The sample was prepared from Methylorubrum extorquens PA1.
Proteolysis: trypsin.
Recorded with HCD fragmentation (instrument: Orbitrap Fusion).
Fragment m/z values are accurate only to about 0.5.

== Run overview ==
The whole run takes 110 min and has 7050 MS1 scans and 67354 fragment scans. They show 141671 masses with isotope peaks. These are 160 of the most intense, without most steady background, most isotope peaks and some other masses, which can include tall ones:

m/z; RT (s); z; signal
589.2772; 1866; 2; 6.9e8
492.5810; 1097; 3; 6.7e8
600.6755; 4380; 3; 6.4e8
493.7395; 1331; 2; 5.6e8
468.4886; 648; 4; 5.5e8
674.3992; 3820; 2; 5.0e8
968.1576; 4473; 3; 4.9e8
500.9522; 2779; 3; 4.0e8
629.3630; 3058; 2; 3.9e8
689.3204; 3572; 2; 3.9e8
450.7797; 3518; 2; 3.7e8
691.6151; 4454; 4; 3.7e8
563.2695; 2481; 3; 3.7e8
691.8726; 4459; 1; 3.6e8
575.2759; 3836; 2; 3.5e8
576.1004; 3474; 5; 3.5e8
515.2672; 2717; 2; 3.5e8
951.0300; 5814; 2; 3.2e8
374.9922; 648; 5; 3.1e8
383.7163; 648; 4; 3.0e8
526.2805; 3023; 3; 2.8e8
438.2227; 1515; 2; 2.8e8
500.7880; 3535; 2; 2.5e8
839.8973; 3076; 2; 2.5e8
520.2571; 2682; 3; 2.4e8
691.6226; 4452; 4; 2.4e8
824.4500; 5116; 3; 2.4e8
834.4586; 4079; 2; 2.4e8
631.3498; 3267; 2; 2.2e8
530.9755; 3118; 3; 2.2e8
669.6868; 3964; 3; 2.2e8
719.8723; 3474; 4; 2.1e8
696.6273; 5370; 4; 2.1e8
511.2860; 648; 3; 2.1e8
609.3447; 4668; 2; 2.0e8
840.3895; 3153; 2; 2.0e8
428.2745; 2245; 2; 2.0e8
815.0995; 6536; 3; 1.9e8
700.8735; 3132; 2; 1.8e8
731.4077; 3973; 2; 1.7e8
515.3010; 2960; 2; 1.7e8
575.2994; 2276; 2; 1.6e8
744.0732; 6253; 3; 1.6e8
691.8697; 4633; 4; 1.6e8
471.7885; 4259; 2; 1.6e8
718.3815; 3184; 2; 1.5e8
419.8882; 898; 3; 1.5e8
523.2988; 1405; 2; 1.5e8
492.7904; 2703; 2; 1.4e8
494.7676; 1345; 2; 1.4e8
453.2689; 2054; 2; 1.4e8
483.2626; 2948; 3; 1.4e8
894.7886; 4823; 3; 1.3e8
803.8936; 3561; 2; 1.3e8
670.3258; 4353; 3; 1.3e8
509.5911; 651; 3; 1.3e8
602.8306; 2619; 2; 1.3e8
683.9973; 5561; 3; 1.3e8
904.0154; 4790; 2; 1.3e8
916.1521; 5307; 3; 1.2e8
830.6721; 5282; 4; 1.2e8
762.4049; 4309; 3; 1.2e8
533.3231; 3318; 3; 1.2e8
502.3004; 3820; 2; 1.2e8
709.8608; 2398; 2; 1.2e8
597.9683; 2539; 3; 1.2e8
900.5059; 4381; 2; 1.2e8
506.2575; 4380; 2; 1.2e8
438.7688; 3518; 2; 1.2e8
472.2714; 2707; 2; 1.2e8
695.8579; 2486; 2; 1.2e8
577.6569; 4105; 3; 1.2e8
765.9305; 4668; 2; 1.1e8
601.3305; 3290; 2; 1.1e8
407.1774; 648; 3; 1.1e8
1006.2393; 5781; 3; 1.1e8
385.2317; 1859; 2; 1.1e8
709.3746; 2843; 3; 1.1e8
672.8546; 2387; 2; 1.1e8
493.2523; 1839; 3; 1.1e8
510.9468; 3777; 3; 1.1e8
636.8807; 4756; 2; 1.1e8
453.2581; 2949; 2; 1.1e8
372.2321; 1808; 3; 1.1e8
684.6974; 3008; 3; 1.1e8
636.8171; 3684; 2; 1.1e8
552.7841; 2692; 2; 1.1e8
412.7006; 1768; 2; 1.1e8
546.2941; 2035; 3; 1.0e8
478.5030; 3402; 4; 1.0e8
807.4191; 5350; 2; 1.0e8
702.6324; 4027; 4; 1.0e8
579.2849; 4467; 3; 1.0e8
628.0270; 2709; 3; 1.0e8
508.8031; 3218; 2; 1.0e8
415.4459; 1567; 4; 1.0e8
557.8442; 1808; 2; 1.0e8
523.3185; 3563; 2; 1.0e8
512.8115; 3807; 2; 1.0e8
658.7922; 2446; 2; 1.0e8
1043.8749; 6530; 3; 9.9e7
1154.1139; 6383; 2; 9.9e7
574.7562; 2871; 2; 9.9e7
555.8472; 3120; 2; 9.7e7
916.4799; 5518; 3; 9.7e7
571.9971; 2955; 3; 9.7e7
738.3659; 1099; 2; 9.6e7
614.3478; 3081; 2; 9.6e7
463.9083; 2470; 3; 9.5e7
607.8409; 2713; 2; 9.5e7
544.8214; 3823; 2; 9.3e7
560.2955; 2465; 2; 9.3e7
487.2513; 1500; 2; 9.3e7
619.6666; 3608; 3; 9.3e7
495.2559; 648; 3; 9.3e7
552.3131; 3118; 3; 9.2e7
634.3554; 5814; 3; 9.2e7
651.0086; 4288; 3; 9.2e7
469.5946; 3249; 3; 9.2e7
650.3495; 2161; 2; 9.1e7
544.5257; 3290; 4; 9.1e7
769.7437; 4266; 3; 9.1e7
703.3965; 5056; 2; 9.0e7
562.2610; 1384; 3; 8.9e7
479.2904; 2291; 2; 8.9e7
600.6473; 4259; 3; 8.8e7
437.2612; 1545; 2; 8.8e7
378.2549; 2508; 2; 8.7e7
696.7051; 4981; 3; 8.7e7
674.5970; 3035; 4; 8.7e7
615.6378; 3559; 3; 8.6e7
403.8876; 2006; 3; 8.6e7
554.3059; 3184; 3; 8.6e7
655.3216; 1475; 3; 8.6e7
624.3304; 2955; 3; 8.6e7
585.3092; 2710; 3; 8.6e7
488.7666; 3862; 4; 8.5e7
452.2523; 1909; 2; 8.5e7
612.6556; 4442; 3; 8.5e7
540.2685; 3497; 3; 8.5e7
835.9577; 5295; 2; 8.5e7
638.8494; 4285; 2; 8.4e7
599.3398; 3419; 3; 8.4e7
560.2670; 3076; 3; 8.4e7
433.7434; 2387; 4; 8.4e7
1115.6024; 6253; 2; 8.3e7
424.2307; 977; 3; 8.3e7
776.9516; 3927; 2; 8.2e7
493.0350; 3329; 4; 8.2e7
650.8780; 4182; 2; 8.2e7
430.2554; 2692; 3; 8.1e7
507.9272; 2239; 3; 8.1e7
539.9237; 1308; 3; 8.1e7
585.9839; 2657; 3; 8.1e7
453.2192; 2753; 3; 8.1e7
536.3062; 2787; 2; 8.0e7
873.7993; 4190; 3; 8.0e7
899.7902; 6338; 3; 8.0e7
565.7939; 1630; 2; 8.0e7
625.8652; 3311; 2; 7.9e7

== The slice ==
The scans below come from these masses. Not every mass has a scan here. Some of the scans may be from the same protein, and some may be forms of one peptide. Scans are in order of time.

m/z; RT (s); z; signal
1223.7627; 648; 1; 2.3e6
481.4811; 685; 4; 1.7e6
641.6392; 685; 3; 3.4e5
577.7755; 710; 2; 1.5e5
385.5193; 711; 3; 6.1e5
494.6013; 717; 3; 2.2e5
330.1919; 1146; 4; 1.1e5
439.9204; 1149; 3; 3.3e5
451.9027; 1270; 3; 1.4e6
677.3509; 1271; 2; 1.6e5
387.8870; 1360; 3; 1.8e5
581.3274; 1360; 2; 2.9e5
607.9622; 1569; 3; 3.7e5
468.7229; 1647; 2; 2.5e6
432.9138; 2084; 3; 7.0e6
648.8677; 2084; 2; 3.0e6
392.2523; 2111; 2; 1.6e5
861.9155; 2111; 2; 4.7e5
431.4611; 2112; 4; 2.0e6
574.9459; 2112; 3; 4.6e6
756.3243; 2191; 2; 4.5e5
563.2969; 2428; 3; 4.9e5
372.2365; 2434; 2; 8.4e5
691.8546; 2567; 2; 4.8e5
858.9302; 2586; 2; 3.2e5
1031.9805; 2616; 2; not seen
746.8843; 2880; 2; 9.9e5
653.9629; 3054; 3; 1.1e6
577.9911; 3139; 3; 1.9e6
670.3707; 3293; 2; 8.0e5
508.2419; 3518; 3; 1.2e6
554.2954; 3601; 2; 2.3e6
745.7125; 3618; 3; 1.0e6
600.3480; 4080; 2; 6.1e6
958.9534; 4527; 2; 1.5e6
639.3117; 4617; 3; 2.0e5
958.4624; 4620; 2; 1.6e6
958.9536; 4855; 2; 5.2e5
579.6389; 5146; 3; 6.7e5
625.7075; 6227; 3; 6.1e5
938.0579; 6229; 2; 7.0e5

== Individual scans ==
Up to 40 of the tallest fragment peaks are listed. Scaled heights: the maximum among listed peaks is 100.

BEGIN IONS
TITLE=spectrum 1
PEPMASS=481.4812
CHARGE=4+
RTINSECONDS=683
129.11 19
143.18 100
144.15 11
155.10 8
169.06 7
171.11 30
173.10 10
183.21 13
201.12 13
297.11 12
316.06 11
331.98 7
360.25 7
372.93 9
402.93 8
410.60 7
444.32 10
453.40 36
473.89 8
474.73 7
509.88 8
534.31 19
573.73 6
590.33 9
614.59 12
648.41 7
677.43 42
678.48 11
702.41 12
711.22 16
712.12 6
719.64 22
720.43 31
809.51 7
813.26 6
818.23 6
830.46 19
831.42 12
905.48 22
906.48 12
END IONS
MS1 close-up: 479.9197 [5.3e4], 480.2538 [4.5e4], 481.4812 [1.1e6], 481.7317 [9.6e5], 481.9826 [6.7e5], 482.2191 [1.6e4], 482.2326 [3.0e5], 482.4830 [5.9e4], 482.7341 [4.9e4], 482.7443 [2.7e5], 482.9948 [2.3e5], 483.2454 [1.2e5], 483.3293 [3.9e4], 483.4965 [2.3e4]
Best match: AVEANPNHGQPMSEDAKK 90%
Peaks accounted for:
129.11	y1-H2O
143.18	a2
171.11	b2
453.40	y8^2
509.88	b10^2
590.33	y5
614.59	y11^2
677.43	y6
678.48	y6 isotope
905.48	y8
906.48	y8 isotope

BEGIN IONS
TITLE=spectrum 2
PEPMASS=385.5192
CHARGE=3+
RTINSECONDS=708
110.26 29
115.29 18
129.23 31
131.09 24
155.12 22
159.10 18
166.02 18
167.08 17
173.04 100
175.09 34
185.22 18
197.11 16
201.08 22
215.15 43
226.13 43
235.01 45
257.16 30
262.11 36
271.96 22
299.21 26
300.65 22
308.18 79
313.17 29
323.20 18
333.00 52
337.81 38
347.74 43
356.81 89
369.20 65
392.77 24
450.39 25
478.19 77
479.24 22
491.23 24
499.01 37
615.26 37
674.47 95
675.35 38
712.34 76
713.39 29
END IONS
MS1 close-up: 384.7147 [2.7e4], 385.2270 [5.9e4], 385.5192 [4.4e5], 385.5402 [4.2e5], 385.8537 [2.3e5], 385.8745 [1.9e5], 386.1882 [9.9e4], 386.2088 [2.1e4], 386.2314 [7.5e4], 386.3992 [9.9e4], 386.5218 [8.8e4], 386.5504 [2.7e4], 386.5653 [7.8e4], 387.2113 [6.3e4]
Best match: AEEIPHSESR 99%
Peaks accounted for:
173.04	a2
175.09	y1
201.08	b2
262.11	y2
299.21	y5-H2O^2
308.18	y5^2
356.81	y6^2
478.19	y4
479.24	y4 isotope
615.26	y5
712.34	y6
713.39	y6 isotope

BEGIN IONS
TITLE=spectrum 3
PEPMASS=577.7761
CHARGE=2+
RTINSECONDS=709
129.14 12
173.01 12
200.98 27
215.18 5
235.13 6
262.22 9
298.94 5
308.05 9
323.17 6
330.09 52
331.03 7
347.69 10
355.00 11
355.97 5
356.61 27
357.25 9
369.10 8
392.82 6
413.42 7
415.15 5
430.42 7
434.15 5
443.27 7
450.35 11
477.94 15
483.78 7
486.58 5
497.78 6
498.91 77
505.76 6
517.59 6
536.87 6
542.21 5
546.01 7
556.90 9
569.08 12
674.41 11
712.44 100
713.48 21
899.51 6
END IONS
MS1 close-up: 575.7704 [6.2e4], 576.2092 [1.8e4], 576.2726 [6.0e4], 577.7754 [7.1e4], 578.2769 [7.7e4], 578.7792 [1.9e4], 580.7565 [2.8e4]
The same neutral mass as scan 2, at another charge and at about the same time. Recurring here: that scan's b2, y2, y5^2, y6 and y6^2.
Best match: AEEIPHSESR 99%
Peaks accounted for:
173.01	a2
200.98	b2
262.22	y2
308.05	y5^2
330.09	b3
347.69	y6-H2O^2
356.61	y6^2
413.42	y7^2
415.15	a4
443.27	b4
477.94	y8^2 or y4
542.21	y9^2
569.08	precursor-H2O^2
712.44	y6
713.48	y6 isotope

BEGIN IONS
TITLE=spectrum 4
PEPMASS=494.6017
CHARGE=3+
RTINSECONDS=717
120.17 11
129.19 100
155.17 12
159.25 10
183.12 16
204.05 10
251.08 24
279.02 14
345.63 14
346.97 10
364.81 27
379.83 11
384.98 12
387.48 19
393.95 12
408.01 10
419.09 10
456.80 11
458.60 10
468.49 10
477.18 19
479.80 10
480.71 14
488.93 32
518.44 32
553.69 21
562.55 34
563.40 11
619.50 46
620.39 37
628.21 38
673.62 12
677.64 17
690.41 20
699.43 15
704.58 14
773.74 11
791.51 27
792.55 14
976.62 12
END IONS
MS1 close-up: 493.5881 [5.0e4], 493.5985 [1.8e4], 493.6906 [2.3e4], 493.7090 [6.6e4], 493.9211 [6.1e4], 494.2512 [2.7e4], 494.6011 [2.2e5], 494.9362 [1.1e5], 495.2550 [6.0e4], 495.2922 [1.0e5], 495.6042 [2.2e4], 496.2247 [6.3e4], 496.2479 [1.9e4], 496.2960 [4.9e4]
Best match: KVMFGQTATNTKR 99%
Peaks accounted for:
120.17	immonium F
419.09	y11^3
518.44	y4
562.55	y10^2
619.50	y5
628.21	y11^2
677.64	y12^2
690.41	y6
791.51	y7
976.62	y9

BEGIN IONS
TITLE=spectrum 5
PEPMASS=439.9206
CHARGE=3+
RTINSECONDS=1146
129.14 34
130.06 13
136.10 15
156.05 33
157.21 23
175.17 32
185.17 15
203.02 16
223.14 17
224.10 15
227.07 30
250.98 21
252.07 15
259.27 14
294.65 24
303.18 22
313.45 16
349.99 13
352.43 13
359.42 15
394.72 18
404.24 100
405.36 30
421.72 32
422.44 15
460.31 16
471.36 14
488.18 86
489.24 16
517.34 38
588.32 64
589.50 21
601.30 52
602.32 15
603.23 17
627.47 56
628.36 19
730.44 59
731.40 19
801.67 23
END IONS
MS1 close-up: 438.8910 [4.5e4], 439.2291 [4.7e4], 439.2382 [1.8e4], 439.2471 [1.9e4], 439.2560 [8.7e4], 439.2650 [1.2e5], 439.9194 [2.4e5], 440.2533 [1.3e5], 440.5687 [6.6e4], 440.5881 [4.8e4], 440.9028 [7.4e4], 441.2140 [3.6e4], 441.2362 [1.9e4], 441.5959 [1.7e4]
Best match: TRTEIEAITKR 99%
Peaks accounted for:
175.17	y1
259.27	y4^2
294.65	y5^2
303.18	y2
359.42	y6^2
404.24	y3
405.36	y3 isotope
488.18	b4
489.24	b4 isotope
517.34	y4
588.32	y5
589.50	y5 isotope
601.30	b5
602.32	b5 isotope
730.44	b6
731.40	b6 isotope

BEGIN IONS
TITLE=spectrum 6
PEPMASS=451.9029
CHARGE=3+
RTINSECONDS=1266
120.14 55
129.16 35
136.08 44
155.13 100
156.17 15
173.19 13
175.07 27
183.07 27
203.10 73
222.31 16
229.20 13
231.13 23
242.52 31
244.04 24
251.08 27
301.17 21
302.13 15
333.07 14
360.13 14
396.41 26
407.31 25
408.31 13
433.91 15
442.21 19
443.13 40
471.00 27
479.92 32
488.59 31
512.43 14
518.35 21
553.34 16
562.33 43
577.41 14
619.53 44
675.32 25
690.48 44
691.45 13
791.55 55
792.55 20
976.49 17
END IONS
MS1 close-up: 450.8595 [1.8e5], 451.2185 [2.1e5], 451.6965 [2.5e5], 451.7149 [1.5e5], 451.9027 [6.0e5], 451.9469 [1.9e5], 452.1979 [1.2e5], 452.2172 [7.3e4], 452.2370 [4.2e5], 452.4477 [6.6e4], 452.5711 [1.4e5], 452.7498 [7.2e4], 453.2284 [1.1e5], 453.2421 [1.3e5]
Compared with scan 4, the neutral mass is about 128.10 Da lighter. Recurring here: scan 4's y4, y5, y6, y7, y9 and y10^2.
Best match: VMFGQTATNTKR 99%
Peaks accounted for:
120.14	immonium F
175.07	y1
203.10	a2
231.13	b2
333.07	b6^2
396.41	y7^2
407.31	a4
488.59	y9^2
518.35	y4
553.34	y10-H2O^2
562.33	y10^2
619.53	y5
690.48	y6
691.45	y6 isotope
791.55	y7
792.55	y7 isotope
976.49	y9

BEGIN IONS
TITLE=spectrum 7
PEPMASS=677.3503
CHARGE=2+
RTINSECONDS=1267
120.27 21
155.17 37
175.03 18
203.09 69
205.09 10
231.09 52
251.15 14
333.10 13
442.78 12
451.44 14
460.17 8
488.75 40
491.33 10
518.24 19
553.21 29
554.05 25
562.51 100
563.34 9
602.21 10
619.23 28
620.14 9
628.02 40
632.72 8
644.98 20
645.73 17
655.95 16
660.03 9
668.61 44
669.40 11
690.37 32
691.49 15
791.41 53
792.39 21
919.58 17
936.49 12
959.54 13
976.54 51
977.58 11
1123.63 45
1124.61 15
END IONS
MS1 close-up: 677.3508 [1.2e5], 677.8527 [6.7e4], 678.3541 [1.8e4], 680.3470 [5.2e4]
Same neutral mass as scan 6, in a different charge state and at about the same time. Shared peaks include that scan's y1, y4, y5, y6, y7, y9, y9^2 and y10^2.
Best match: VMFGQTATNTKR 99%
Peaks accounted for:
175.03	y1
203.09	a2
231.09	b2
451.44	y8-H2O^2
460.17	y8^2
488.75	y9^2
518.24	y4
562.51	y10^2
602.21	y5-NH3
619.23	y5
620.14	y5 isotope
628.02	y11^2
668.61	precursor-H2O^2
690.37	y6
691.49	y6 isotope
791.41	y7
792.39	y7 isotope
919.58	y8
959.54	y9-NH3
976.54	y9
977.58	y9 isotope
1123.63	y10
1124.61	y10 isotope

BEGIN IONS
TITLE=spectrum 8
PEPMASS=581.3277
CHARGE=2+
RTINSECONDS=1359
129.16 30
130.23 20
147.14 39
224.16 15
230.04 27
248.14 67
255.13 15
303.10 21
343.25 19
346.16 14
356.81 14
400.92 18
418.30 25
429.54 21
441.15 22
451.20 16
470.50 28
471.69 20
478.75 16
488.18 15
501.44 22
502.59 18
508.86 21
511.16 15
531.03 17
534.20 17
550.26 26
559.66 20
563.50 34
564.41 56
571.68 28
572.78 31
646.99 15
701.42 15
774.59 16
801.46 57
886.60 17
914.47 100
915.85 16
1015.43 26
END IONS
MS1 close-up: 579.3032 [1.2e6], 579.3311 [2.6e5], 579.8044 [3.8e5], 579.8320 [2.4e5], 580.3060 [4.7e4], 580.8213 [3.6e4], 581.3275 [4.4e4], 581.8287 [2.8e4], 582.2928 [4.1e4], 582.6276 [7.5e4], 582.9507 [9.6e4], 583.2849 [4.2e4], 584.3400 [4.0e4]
Against scan 5, this peptide measures about 156.10 Da lighter. The peaks in common include scan 5's b4. Moved by the same mass: scan 5's y2 to 147.14 (y1 here), y3 to 248.14 (y2 here).
Best match: TRTEIEAITK 98%
Peaks accounted for:
129.16	y1-H2O
147.14	y1
230.04	y2-H2O or a2
248.14	y2
343.25	y3-H2O
488.18	b4
531.03	y9^2
572.78	precursor-H2O^2
801.46	b7
914.47	b8
1015.43	b9

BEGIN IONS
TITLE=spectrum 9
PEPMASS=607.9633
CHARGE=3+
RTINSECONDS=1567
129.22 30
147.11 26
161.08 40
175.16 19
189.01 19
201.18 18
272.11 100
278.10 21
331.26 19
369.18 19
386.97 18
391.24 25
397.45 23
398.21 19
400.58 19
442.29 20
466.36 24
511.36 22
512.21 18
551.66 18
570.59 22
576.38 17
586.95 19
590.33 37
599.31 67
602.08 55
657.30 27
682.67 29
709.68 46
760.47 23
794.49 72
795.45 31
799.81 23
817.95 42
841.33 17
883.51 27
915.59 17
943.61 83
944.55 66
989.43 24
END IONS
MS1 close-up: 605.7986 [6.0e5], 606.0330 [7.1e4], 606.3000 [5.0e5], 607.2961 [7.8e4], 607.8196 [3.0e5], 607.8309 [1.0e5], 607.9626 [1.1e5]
Best match: TSDTSQTLGHPADAAPPR 99%
Peaks accounted for:
161.08	a2
175.16	y1
189.01	b2
272.11	y2
369.18	y3
466.36	y9^2
511.36	y5
551.66	y11^2
709.68	y14^2
794.49	y8
795.45	y8 isotope

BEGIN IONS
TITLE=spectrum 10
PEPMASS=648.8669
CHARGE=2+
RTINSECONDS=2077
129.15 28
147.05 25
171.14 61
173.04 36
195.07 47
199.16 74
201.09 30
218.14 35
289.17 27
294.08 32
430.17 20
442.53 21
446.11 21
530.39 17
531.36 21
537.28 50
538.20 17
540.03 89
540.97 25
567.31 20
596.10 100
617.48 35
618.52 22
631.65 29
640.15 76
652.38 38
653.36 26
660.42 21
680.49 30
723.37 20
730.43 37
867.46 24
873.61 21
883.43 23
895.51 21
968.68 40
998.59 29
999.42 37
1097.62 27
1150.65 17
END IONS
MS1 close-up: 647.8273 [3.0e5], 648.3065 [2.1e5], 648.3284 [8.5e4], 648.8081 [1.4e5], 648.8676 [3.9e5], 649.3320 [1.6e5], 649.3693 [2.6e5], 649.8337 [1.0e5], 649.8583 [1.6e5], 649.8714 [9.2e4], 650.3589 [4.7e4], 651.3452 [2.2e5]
Best match: SLQTHLSQLAAK 99%
Peaks accounted for:
129.15	y1-H2O
147.05	y1
173.04	a2
201.09	b2
218.14	y2
289.17	y3
430.17	b4
530.39	y5
567.31	b5
617.48	y6
640.15	precursor-H2O^2
680.49	b6
730.43	y7
867.46	y8
895.51	b8
968.68	y9
1150.65	b11

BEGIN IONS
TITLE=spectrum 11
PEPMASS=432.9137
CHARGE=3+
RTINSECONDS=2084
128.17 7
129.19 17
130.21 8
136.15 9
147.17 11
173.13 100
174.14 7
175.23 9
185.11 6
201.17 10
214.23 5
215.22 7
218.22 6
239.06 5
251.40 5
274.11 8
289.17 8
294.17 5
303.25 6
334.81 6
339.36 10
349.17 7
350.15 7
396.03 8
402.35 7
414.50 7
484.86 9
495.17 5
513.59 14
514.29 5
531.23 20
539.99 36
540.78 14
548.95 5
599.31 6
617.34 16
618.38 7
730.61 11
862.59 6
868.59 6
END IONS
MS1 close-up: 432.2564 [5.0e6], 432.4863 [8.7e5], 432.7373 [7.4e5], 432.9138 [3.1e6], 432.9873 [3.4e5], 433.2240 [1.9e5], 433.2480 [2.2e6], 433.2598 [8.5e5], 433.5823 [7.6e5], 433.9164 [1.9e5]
The same neutral mass as scan 10, in a different charge state and at about the same time. Recurring here: scan 10's b2, y1, y2, y3, y6 and y7.
Best match: SLQTHLSQLAAK 99%
Peaks accounted for:
129.19	y1-H2O
147.17	y1
173.13	a2
201.17	b2
218.22	y2
289.17	y3
402.35	y4
484.86	y9^2
531.23	b10-H2O^2
539.99	y10-H2O^2 or b10^2
548.95	y10^2
617.34	y6
618.38	y6 isotope
730.61	y7

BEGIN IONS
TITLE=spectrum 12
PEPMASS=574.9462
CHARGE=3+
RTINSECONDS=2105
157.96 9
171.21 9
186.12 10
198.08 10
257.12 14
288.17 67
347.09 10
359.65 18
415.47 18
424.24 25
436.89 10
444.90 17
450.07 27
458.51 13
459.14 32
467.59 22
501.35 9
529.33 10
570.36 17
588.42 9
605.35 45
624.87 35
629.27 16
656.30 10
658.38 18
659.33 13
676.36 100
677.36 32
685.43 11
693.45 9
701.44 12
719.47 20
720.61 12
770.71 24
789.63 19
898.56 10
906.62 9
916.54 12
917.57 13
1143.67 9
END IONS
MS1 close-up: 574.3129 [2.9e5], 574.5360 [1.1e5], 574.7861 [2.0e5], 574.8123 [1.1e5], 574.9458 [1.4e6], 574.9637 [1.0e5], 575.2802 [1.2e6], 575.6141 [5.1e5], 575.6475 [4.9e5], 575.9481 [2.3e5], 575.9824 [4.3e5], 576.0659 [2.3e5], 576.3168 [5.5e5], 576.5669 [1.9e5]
Best match: ELHHAMQSLASDDLR 99%
Peaks accounted for:
288.17	y2
415.47	b7-H2O^2
424.24	b7^2
459.14	b8-H2O^2 or b8-NH3^2
467.59	b8^2
501.35	y4-NH3
570.36	b5-H2O
588.42	b5
605.35	y5
658.38	y6-H2O
676.36	y6
677.36	y6 isotope
701.44	b6-H2O
719.47	b6
720.61	b6 isotope
789.63	y7
916.54	b8-H2O

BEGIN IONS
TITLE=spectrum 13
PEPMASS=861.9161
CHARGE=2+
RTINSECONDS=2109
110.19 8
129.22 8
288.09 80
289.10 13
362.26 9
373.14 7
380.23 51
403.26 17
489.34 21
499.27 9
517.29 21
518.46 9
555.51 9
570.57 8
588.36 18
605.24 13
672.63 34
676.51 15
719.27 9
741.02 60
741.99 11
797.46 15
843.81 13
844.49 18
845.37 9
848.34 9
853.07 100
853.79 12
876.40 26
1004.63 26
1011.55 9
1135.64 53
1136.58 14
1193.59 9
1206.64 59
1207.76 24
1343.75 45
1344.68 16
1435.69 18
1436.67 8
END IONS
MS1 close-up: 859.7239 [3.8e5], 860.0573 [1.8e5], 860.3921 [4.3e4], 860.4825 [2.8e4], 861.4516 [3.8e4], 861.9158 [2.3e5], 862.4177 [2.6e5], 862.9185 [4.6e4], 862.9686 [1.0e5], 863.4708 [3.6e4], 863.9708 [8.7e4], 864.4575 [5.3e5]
Same neutral mass as scan 12, in a different charge state and at about the same time. Shared peaks include scan 12's b5, b6, y2, y5 and y6.
Best match: ELHHAMQSLASDDLR 99%
Peaks accounted for:
110.19	immonium H
288.09	y2
362.26	b3-H2O
380.23	b3
403.26	y3
489.34	a4
499.27	b4-H2O
517.29	b4
588.36	b5
605.24	y5
672.63	y12^2
676.51	y6
719.27	b6
741.02	y13^2
797.46	y14^2
853.07	precursor-H2O^2
853.79	precursor-NH3^2
876.40	y8
1004.63	y9
1135.64	y10
1136.58	y10 isotope
1206.64	y11
1207.76	y11 isotope
1343.75	y12
1344.68	y12 isotope
1435.69	b13
1436.67	b13 isotope

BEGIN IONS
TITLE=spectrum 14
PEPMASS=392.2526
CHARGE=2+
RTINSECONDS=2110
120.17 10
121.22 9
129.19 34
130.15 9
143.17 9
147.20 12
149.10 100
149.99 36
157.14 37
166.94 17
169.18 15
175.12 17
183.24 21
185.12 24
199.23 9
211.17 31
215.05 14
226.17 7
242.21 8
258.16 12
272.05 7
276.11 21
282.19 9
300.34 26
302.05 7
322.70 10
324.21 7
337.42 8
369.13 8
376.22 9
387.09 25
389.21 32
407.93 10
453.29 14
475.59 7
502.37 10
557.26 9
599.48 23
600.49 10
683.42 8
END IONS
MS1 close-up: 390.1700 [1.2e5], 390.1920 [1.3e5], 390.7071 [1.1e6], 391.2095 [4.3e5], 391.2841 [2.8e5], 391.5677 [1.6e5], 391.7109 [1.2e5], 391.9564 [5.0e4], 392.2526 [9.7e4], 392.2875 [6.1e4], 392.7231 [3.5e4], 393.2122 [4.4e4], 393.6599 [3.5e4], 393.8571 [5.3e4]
Best match: IAPLIEK 99%
Peaks accounted for:
129.19	y1-H2O
147.20	y1
157.14	a2
185.12	b2
258.16	y2-H2O
276.11	y2
282.19	b3
300.34	y5^2
389.21	y3
502.37	y4
599.48	y5
600.49	y5 isotope

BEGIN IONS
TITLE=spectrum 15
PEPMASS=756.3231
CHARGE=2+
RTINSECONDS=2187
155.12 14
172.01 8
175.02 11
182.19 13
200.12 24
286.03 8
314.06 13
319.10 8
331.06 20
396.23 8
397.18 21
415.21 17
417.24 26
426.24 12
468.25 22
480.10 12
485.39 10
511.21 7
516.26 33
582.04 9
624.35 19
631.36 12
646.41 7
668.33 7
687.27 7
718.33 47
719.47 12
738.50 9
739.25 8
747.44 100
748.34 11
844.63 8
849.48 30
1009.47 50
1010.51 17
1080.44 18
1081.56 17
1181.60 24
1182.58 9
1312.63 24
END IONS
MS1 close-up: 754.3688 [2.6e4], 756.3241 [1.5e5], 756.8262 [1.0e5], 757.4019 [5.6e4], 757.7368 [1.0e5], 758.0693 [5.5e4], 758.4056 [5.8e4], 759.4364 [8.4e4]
Best match: QAMTAC[+57.0215]MSDVGNAR 99%
Peaks accounted for:
172.01	a2
175.02	y1
182.19	b2-H2O
200.12	b2
314.06	b3-NH3
331.06	b3
415.21	b4-NH3
417.24	y4
516.26	y5
631.36	y6
646.41	b6-NH3
718.33	y7
719.47	y7 isotope
747.44	precursor-H2O^2
849.48	y8
1009.47	y9
1010.51	y9 isotope
1080.44	y10
1181.60	y11
1182.58	y11 isotope
1312.63	y12

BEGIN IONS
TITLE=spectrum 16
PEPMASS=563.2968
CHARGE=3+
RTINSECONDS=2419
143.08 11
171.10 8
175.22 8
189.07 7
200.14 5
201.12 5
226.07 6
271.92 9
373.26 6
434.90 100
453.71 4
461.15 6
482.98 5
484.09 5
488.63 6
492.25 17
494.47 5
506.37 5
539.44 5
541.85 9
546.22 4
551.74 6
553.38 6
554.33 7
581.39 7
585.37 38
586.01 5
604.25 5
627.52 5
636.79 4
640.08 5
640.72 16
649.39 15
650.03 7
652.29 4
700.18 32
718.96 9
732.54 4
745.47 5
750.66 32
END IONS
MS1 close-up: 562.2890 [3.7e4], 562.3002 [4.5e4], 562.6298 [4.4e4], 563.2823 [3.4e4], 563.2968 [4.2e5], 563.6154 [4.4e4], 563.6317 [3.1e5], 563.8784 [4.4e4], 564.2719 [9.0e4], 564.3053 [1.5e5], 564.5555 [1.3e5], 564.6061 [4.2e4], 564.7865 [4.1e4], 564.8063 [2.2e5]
Best match: STTTQSVDPVFRPPR 99%
Peaks accounted for:
171.10	b2-H2O
175.22	y1
189.07	b2
271.92	y2 or b3-H2O
434.90	y7^2
492.25	y8^2
541.85	y9^2
585.37	y10^2
640.72	y11-H2O^2 or y11-NH3^2
649.39	y11^2
700.18	y12^2
750.66	y13^2

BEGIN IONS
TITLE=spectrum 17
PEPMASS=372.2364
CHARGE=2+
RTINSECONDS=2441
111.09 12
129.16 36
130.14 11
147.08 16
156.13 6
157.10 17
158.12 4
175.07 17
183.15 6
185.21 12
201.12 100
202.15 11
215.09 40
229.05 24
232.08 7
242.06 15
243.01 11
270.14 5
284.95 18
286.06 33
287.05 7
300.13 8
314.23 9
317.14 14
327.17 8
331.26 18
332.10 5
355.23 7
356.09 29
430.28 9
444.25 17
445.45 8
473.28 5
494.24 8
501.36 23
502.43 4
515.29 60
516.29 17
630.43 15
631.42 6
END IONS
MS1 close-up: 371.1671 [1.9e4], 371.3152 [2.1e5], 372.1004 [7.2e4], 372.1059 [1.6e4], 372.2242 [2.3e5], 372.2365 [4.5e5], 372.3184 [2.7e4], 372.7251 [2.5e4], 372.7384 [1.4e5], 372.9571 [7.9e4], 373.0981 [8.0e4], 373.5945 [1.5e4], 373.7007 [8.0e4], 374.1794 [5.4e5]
Best match: no peptide assigned

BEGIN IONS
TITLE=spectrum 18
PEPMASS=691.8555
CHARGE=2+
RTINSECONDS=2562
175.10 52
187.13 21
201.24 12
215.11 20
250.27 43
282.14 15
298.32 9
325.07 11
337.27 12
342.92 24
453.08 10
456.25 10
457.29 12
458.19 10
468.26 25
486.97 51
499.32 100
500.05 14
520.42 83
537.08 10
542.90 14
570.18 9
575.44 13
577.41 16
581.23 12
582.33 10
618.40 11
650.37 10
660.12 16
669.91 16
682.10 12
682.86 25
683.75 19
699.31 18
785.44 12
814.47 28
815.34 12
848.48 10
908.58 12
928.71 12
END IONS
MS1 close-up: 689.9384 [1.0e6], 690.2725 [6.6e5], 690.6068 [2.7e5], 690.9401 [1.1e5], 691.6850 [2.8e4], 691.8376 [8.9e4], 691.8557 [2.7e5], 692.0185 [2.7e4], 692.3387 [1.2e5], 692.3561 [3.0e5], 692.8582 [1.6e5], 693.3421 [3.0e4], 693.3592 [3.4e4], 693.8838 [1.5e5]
Best match: [-17.0265]-QAVEGLTSDPARR 99%
Peaks accounted for:
175.10	y1
282.14	b3
468.26	b5
486.97	y9^2
499.32	y4
581.23	b6
682.86	precursor-H2O^2
785.44	y7-NH3

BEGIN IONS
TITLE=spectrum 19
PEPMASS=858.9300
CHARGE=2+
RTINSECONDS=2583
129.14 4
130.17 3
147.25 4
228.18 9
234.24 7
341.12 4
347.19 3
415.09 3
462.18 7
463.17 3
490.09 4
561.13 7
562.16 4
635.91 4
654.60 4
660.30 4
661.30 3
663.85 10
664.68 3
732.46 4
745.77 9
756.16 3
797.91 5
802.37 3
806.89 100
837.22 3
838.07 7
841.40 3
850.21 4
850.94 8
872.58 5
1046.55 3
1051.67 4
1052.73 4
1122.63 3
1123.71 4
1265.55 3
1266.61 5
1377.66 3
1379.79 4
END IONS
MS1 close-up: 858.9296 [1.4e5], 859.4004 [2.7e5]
Best match: unidentified

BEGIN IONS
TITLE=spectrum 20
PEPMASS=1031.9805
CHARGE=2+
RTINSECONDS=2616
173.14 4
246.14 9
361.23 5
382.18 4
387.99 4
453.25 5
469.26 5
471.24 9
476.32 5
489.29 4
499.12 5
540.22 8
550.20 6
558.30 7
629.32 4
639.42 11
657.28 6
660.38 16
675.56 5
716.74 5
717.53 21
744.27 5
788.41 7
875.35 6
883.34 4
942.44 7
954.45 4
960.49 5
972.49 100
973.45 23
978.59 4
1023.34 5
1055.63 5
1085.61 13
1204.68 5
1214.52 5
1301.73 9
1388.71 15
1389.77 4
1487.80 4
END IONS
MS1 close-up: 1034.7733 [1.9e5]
Best match: TAASSASVSSEIPSAGPSDDAR 99%
Peaks accounted for:
173.14	b2
246.14	y2
361.23	y3
471.24	b6-H2O
476.32	y4
489.29	b6
558.30	b7-H2O
657.28	b8-H2O
660.38	y6
675.56	b8
717.53	y7
788.41	y8
875.35	y9
954.45	y10-H2O
960.49	b11-H2O
972.49	y10
973.45	y10 isotope
978.59	b11
1085.61	y11
1214.52	y12
1301.73	y13
1388.71	y14
1389.77	y14 isotope
1487.80	y15

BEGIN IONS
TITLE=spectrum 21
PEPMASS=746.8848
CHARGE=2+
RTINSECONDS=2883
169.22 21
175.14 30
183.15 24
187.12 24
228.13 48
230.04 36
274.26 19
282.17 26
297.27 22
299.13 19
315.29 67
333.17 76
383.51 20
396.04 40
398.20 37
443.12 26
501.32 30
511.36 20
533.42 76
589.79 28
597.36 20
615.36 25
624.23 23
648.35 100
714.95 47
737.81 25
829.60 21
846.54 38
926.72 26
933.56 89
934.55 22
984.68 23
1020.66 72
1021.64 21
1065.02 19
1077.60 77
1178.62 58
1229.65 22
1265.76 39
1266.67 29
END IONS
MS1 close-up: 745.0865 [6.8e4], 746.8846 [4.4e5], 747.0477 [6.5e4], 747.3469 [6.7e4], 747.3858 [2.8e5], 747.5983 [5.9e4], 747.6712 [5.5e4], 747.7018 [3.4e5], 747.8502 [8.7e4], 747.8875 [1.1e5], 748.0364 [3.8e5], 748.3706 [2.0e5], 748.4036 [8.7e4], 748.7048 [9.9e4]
Best match: GAVSTGSSVVDSLGTR 99%
Peaks accounted for:
175.14	y1
228.13	b3
297.27	b4-H2O
315.29	b4
333.17	y3
398.20	b5-H2O
533.42	y5
589.79	y12^2
648.35	y6
737.81	precursor-H2O^2
846.54	y8
933.56	y9
934.55	y9 isotope
1020.66	y10
1021.64	y10 isotope
1077.60	y11
1178.62	y12
1265.76	y13
1266.67	y13 isotope

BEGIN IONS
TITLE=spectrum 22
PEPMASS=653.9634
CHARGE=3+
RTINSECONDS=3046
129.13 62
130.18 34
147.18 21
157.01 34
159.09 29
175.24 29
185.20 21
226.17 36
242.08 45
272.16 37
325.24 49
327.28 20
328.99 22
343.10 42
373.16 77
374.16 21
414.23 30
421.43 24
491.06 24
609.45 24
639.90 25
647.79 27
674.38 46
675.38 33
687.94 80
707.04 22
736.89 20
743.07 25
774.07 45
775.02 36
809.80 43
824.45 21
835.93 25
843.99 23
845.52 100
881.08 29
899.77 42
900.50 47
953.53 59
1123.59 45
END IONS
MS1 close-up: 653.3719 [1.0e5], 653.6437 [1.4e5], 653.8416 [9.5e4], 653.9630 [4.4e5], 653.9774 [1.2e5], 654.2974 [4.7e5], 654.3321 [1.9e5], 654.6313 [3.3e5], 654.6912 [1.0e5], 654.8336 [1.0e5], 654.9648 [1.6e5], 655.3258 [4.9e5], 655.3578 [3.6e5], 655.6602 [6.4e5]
Best match: unassigned

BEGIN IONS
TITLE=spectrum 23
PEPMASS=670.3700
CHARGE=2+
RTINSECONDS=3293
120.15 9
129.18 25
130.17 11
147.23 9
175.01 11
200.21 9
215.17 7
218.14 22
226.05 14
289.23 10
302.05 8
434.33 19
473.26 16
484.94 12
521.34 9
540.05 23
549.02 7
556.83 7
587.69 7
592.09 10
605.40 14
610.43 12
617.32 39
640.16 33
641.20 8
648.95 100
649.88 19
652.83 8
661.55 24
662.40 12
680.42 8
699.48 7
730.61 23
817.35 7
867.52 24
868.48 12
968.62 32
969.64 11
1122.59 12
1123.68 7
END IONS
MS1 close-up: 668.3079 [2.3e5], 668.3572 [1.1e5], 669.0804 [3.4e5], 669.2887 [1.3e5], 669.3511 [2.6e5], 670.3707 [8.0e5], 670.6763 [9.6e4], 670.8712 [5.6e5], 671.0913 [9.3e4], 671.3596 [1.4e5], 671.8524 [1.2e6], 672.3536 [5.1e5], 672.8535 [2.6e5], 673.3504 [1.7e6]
Relative to scan 11, the neutral mass is about 43.01 Da heavier. Recurring here: scan 11's y1, y2, y3, y6, y7, y9^2 and y10^2.
Best match: [+43.0058]-SLQTHLSQLAAK 90%
Peaks accounted for:
129.18	y1-H2O
147.23	y1
200.21	y2-H2O
218.14	y2
226.05	b2-H2O
289.23	y3
434.33	y8^2
473.26	b4
484.94	y9^2
540.05	y10-H2O^2
549.02	y10^2
605.40	y11^2
610.43	b5
617.32	y6
661.55	precursor-H2O^2
730.61	y7
867.52	y8
868.48	y8 isotope
968.62	y9
969.64	y9 isotope
1122.59	b10
1123.68	b10 isotope

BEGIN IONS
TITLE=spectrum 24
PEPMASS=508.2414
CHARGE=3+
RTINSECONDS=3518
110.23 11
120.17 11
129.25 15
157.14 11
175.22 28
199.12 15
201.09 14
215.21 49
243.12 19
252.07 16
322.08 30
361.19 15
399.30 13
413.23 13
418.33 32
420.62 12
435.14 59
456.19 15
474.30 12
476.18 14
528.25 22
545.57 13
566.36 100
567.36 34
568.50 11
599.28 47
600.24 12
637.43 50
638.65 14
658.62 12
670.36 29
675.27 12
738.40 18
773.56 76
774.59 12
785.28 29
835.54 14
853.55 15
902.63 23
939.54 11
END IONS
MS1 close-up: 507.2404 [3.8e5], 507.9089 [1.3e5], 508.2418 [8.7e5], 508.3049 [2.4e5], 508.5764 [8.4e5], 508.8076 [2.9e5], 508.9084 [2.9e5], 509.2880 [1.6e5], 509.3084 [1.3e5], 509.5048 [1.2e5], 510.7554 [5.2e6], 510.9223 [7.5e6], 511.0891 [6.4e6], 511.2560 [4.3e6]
Best match: HNFEAADTAMLFR 99%
Peaks accounted for:
110.23	immonium H
120.17	immonium F
157.14	y1-H2O
175.22	y1
252.07	b2
322.08	y2
399.30	b3
418.33	y7-H2O^2 or y3-NH3
435.14	y3
528.25	b4
566.36	y4
567.36	y4 isotope
599.28	b5
600.24	b5 isotope
637.43	y5
670.36	b6
675.27	b12^2
738.40	y6
785.28	b7
853.55	y7

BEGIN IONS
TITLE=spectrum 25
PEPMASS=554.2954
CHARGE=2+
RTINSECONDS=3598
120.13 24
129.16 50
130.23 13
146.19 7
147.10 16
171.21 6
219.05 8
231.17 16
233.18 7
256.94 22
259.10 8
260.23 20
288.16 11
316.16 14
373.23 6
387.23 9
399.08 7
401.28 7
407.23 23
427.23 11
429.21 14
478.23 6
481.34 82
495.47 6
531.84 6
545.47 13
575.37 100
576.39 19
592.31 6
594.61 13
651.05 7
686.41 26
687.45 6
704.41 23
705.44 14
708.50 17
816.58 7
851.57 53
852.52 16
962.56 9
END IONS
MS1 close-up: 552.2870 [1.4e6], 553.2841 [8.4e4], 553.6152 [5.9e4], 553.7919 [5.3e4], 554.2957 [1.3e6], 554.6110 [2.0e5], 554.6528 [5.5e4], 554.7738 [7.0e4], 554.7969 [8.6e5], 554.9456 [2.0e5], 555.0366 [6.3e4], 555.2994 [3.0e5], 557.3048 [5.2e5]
Best match: GAQFEPAFLK 99%
Peaks accounted for:
120.13	immonium F
129.16	b2 or y1-H2O
147.10	y1
260.23	y2
288.16	y5^2
387.23	b4-NH3
407.23	y3
478.23	y4
481.34	y8-H2O^2
545.47	precursor-H2O^2
575.37	y5
576.39	y5 isotope
686.41	y6-H2O
704.41	y6
851.57	y7
852.52	y7 isotope
962.56	y8-NH3

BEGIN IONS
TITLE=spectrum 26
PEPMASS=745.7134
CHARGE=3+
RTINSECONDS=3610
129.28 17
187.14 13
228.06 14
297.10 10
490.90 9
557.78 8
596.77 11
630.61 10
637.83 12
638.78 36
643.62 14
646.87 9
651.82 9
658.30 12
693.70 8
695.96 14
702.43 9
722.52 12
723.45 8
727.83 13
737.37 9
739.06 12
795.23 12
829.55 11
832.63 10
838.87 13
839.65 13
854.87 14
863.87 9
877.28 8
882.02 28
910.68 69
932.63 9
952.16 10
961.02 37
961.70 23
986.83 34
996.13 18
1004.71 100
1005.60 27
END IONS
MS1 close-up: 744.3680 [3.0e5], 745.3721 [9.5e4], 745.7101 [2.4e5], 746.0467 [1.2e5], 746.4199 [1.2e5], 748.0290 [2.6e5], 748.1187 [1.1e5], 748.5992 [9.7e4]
Best match: GAVSTGSSVVDSLGTRVESAAER 90%
Peaks accounted for:
228.06	b3
297.10	b4-H2O
638.78	y12^2
695.96	y13^2
795.23	y15^2
829.55	y16-H2O^2
838.87	y16^2
882.02	y17^2
910.68	y18^2
952.16	y19-H2O^2
961.02	y19^2
1004.71	y20^2

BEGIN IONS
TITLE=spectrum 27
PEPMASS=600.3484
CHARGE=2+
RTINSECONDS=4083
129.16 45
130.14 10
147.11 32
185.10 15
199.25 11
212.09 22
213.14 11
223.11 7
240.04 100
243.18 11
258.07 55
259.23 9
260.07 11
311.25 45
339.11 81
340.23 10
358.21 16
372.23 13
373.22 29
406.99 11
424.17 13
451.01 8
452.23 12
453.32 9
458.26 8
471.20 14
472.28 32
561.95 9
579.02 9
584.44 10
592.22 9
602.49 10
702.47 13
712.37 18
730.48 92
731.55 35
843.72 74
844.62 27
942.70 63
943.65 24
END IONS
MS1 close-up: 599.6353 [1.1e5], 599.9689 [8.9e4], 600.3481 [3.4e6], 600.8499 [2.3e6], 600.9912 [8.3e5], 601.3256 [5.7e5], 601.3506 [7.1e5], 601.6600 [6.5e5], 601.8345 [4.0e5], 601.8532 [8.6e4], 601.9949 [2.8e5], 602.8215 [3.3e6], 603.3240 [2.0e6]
Best match: EQVIEEVLLK 99%
Peaks accounted for:
129.16	y1-H2O
147.11	y1
240.04	b2-H2O
243.18	y2-NH3
258.07	b2
260.07	y2
339.11	b3-H2O
373.22	y3
452.23	b4-H2O
472.28	y4
584.44	y5-NH3
712.37	y6-H2O
730.48	y6
731.55	y6 isotope
843.72	y7
844.62	y7 isotope
942.70	y8
943.65	y8 isotope

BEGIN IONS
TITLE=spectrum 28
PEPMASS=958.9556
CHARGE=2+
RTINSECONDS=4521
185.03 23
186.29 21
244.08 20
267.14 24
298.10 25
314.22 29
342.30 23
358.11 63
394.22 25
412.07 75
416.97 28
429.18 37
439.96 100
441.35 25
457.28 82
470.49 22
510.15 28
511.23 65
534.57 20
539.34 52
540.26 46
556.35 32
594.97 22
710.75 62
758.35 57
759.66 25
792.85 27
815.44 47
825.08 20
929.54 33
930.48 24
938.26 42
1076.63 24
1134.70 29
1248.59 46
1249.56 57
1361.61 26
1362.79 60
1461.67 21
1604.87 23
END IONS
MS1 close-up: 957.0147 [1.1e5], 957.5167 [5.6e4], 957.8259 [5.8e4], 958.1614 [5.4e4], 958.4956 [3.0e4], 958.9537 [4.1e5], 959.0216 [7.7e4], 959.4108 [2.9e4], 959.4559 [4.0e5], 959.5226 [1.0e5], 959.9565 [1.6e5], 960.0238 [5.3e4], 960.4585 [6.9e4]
Best match: DGANVVLN[+0.9840]GFGNPEDIER 75% / DGANVVLNGFGN[+0.9840]PEDIER 10%
Peaks accounted for (best match):
244.08	b3
358.11	b4
416.97	y3
429.18	a5
457.28	b5
556.35	b6
758.35	y6
929.54	y8
930.48	y8 isotope
1076.63	y9
1248.59	y11
1361.61	y12

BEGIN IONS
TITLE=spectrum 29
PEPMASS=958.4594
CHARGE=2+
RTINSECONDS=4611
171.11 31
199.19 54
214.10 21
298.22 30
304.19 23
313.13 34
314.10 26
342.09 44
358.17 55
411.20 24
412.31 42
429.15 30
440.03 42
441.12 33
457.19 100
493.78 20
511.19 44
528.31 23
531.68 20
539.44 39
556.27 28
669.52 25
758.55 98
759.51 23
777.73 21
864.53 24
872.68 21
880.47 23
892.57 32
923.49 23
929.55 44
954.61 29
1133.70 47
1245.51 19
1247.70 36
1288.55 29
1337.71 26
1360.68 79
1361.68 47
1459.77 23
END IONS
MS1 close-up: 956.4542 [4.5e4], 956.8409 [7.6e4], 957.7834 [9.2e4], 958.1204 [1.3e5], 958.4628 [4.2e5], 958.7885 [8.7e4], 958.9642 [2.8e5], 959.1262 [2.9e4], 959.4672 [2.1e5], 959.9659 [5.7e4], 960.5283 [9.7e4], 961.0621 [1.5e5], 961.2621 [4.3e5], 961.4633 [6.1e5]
Best match: DGANVVLNGFGNPEDIER 99%
Peaks accounted for:
304.19	y2
358.17	b4
457.19	b5
528.31	a6
556.27	b6
669.52	b7
758.55	y6
759.51	y6 isotope
872.68	y16^2 or y7
929.55	y8
1133.70	y10
1247.70	y11
1360.68	y12
1361.68	y12 isotope
1459.77	y13

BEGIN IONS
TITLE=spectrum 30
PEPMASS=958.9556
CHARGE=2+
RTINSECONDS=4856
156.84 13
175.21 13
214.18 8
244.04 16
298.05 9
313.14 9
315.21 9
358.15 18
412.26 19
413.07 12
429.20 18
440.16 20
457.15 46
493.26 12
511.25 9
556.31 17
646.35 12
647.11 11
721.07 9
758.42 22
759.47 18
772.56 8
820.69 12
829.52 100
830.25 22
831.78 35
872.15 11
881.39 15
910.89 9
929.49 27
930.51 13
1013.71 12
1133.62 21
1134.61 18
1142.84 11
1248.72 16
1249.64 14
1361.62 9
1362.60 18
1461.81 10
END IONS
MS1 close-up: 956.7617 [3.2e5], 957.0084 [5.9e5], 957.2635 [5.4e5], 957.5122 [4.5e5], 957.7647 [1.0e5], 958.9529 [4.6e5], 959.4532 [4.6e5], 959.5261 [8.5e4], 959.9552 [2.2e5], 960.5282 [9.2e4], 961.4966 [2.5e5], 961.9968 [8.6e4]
Best match: DGANVVLN[+0.9840]GFGNPEDIER 40%
Peaks accounted for:
175.21	y1
244.04	b3
358.15	b4
429.20	a5
440.16	b5-NH3
457.15	b5
556.31	b6
758.42	y6
929.49	y8
930.51	y8 isotope
1133.62	y10
1134.61	y10 isotope
1248.72	y11
1249.64	y11 isotope
1361.62	y12

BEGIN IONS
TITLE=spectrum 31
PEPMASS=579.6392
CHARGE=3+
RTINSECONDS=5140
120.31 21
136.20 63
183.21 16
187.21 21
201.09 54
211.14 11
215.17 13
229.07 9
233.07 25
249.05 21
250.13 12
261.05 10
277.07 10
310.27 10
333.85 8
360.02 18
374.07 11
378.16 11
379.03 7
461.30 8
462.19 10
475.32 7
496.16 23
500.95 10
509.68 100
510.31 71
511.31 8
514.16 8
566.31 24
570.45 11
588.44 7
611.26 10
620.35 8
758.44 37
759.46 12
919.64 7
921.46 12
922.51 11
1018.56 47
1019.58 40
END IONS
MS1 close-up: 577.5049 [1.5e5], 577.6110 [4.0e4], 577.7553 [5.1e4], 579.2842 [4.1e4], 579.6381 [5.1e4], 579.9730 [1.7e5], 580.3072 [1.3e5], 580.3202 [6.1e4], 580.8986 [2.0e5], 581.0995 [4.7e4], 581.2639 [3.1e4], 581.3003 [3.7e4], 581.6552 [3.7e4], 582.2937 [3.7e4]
Best match: EVYLTLPYFDALHR 99%
Peaks accounted for:
120.31	immonium F
136.20	immonium Y
201.09	a2
211.14	b2-H2O
229.07	b2
374.07	b3-H2O
378.16	y9^3
461.30	y7^2
496.16	y4
500.95	y8-H2O^2
509.68	y8^2
566.31	y9^2
588.44	b5-H2O
611.26	y5
758.44	y6
759.46	y6 isotope
921.46	y7
1018.56	y8

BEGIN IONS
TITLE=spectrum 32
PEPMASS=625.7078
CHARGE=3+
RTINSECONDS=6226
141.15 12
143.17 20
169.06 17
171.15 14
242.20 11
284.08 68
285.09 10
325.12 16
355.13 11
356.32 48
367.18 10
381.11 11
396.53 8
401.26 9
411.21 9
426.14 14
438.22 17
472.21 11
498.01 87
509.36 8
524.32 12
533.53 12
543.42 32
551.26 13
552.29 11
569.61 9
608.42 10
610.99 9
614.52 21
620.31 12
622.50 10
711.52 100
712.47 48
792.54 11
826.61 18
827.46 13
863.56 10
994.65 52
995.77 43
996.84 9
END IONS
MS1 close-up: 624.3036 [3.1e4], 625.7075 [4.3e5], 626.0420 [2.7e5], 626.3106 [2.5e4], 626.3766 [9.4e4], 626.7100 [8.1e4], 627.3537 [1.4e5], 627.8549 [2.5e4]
Best match: GLATILLGAAPADPAAAILR 99%
Peaks accounted for:
143.17	a2
171.15	b2
242.20	b3
356.32	y7^2
401.26	y3
498.01	y10^2
524.32	y11-H2O^2
533.53	y11^2
543.42	y5
614.52	y6
622.50	b14-H2O^2
711.52	y7
712.47	y7 isotope
792.54	b9-H2O
826.61	y8
863.56	b10-H2O
994.65	y10

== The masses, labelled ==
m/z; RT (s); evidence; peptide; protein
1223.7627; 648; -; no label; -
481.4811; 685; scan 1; AVEANPNHGQPMSEDAKK; Glutathione S-transferase (A0A2N9APJ6)
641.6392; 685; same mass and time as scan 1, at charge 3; AVEANPNHGQPMSEDAKK; Glutathione S-transferase (A0A2N9APJ6)
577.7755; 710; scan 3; AEEIPHSESR; Dolichol-phosphate mannosyltransferase (A0A1S1P1W3)
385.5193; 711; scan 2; AEEIPHSESR; Dolichol-phosphate mannosyltransferase (A0A1S1P1W3)
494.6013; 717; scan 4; KVMFGQTATNTKR; Glutathione S-transferase (A0A2N9APJ6)
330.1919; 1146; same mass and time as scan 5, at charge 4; TRTEIEAITKR; Methyl-accepting transducer domain-containing protein (A0A2N9AQZ2)
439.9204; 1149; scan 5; TRTEIEAITKR; Methyl-accepting transducer domain-containing protein (A0A2N9AQZ2)
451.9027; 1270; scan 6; VMFGQTATNTKR; Glutathione S-transferase (A0A2N9APJ6)
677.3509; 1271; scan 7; VMFGQTATNTKR; Glutathione S-transferase (A0A2N9APJ6)
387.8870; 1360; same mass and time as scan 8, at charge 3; TRTEIEAITK; Methyl-accepting transducer domain-containing protein (A0A2N9AQZ2)
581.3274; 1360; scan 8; TRTEIEAITK; Methyl-accepting transducer domain-containing protein (A0A2N9AQZ2)
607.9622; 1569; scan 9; TSDTSQTLGHPADAAPPR; recG
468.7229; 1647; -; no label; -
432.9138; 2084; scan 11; SLQTHLSQLAAK; DUF465 domain-containing protein (A0A1S1P3E3)
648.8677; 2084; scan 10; SLQTHLSQLAAK; DUF465 domain-containing protein (A0A1S1P3E3)
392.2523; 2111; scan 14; IAPLIEK; recG
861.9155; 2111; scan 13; ELHHAMQSLASDDLR; DUF465 domain-containing protein (A0A1S1P3E3)
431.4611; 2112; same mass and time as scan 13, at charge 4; ELHHAMQSLASDDLR; DUF465 domain-containing protein (A0A1S1P3E3)
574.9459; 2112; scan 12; ELHHAMQSLASDDLR; DUF465 domain-containing protein (A0A1S1P3E3)
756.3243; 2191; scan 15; QAMTAC[+57.0215]MSDVGNAR; Methyl-accepting transducer domain-containing protein (A0A2N9AQZ2)
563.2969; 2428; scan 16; STTTQSVDPVFRPPR; Dolichol-phosphate mannosyltransferase (A0A1S1P1W3)
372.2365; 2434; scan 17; no label; -
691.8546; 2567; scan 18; [-17.0265]-QAVEGLTSDPARR; Methyl-accepting transducer domain-containing protein (A0A2N9AQZ2)
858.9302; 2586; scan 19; no label; -
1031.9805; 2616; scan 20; TAASSASVSSEIPSAGPSDDAR; a variant or close relative of Methyl-accepting transducer domain-containing protein (A0A2N9AQZ2)
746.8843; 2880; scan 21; GAVSTGSSVVDSLGTR; Methyl-accepting transducer domain-containing protein (A0A2N9AQZ2)
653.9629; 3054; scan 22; no label; -
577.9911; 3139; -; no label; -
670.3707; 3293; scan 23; [+43.0058]-SLQTHLSQLAAK; DUF465 domain-containing protein (A0A1S1P3E3)
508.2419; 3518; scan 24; HNFEAADTAMLFR; glyQ
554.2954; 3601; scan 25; GAQFEPAFLK; Glutathione S-transferase (A0A2N9APJ6)
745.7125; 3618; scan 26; GAVSTGSSVVDSLGTRVESAAER; Methyl-accepting transducer domain-containing protein (A0A2N9AQZ2)
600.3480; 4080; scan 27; EQVIEEVLLK; hbd
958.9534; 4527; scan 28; DGANVVLN[+0.9840]GFGNPEDIER (site uncertain); hbd
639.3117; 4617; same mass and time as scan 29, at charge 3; DGANVVLNGFGNPEDIER; hbd
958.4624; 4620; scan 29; DGANVVLNGFGNPEDIER; hbd
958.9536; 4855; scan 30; DGANVVLN[+0.9840]GFGNPEDIER (only a guess); hbd, if the peptide is right
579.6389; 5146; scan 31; EVYLTLPYFDALHR; Dolichol-phosphate mannosyltransferase (A0A1S1P1W3)
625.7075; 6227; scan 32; GLATILLGAAPADPAAAILR; Methyl-accepting transducer domain-containing protein (A0A2N9AQZ2)
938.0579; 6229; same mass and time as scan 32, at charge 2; GLATILLGAAPADPAAAILR; Methyl-accepting transducer domain-containing protein (A0A2N9AQZ2)

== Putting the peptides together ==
- Scans 1, 4, 6, 7 and 25: 4 peptides of Glutathione S-transferase (TK0001_2610, A0A2N9APJ6, Methylorubrum extorquens). These scans cover residues 36-45 and 206-235 of its 235 residues.
- Scans 2, 3, 16 and 31: 3 peptides of Dolichol-phosphate mannosyltransferase (BK022_20650, A0A1S1P1W3, Methylorubrum extorquens). These scans cover residues 2-16, 176-189 and 248-257 of its 257 residues.
- Scans 5, 8, 15, 18, 20, 21, 26 and 32: 8 peptides of Methyl-accepting transducer domain-containing protein (TK0001_3164, A0A2N9AQZ2, Methylorubrum extorquens) or of its close relatives.
- Scans 9 and 14: 2 peptides of ATP-dependent DNA helicase RecG (recG, A0AAX3WGU7, Methylorubrum extorquens). These scans cover residues 2-19 and 50-56 of its 729 residues.
- Scans 10, 11, 12, 13 and 23: 2 peptides of DUF465 domain-containing protein (BK022_16775, A0A1S1P3E3, Methylorubrum extorquens). These scans cover residues 2-13 and 20-34 of its 58 residues.
- Scans 27, 28 and 29: 2 peptides of D-beta-hydroxybutyrate dehydrogenase (hbd, Q6TN87, Methylorubrum extorquens). These scans cover residues 28-45 and 210-219 of its 261 residues. Scan 30 may belong here too.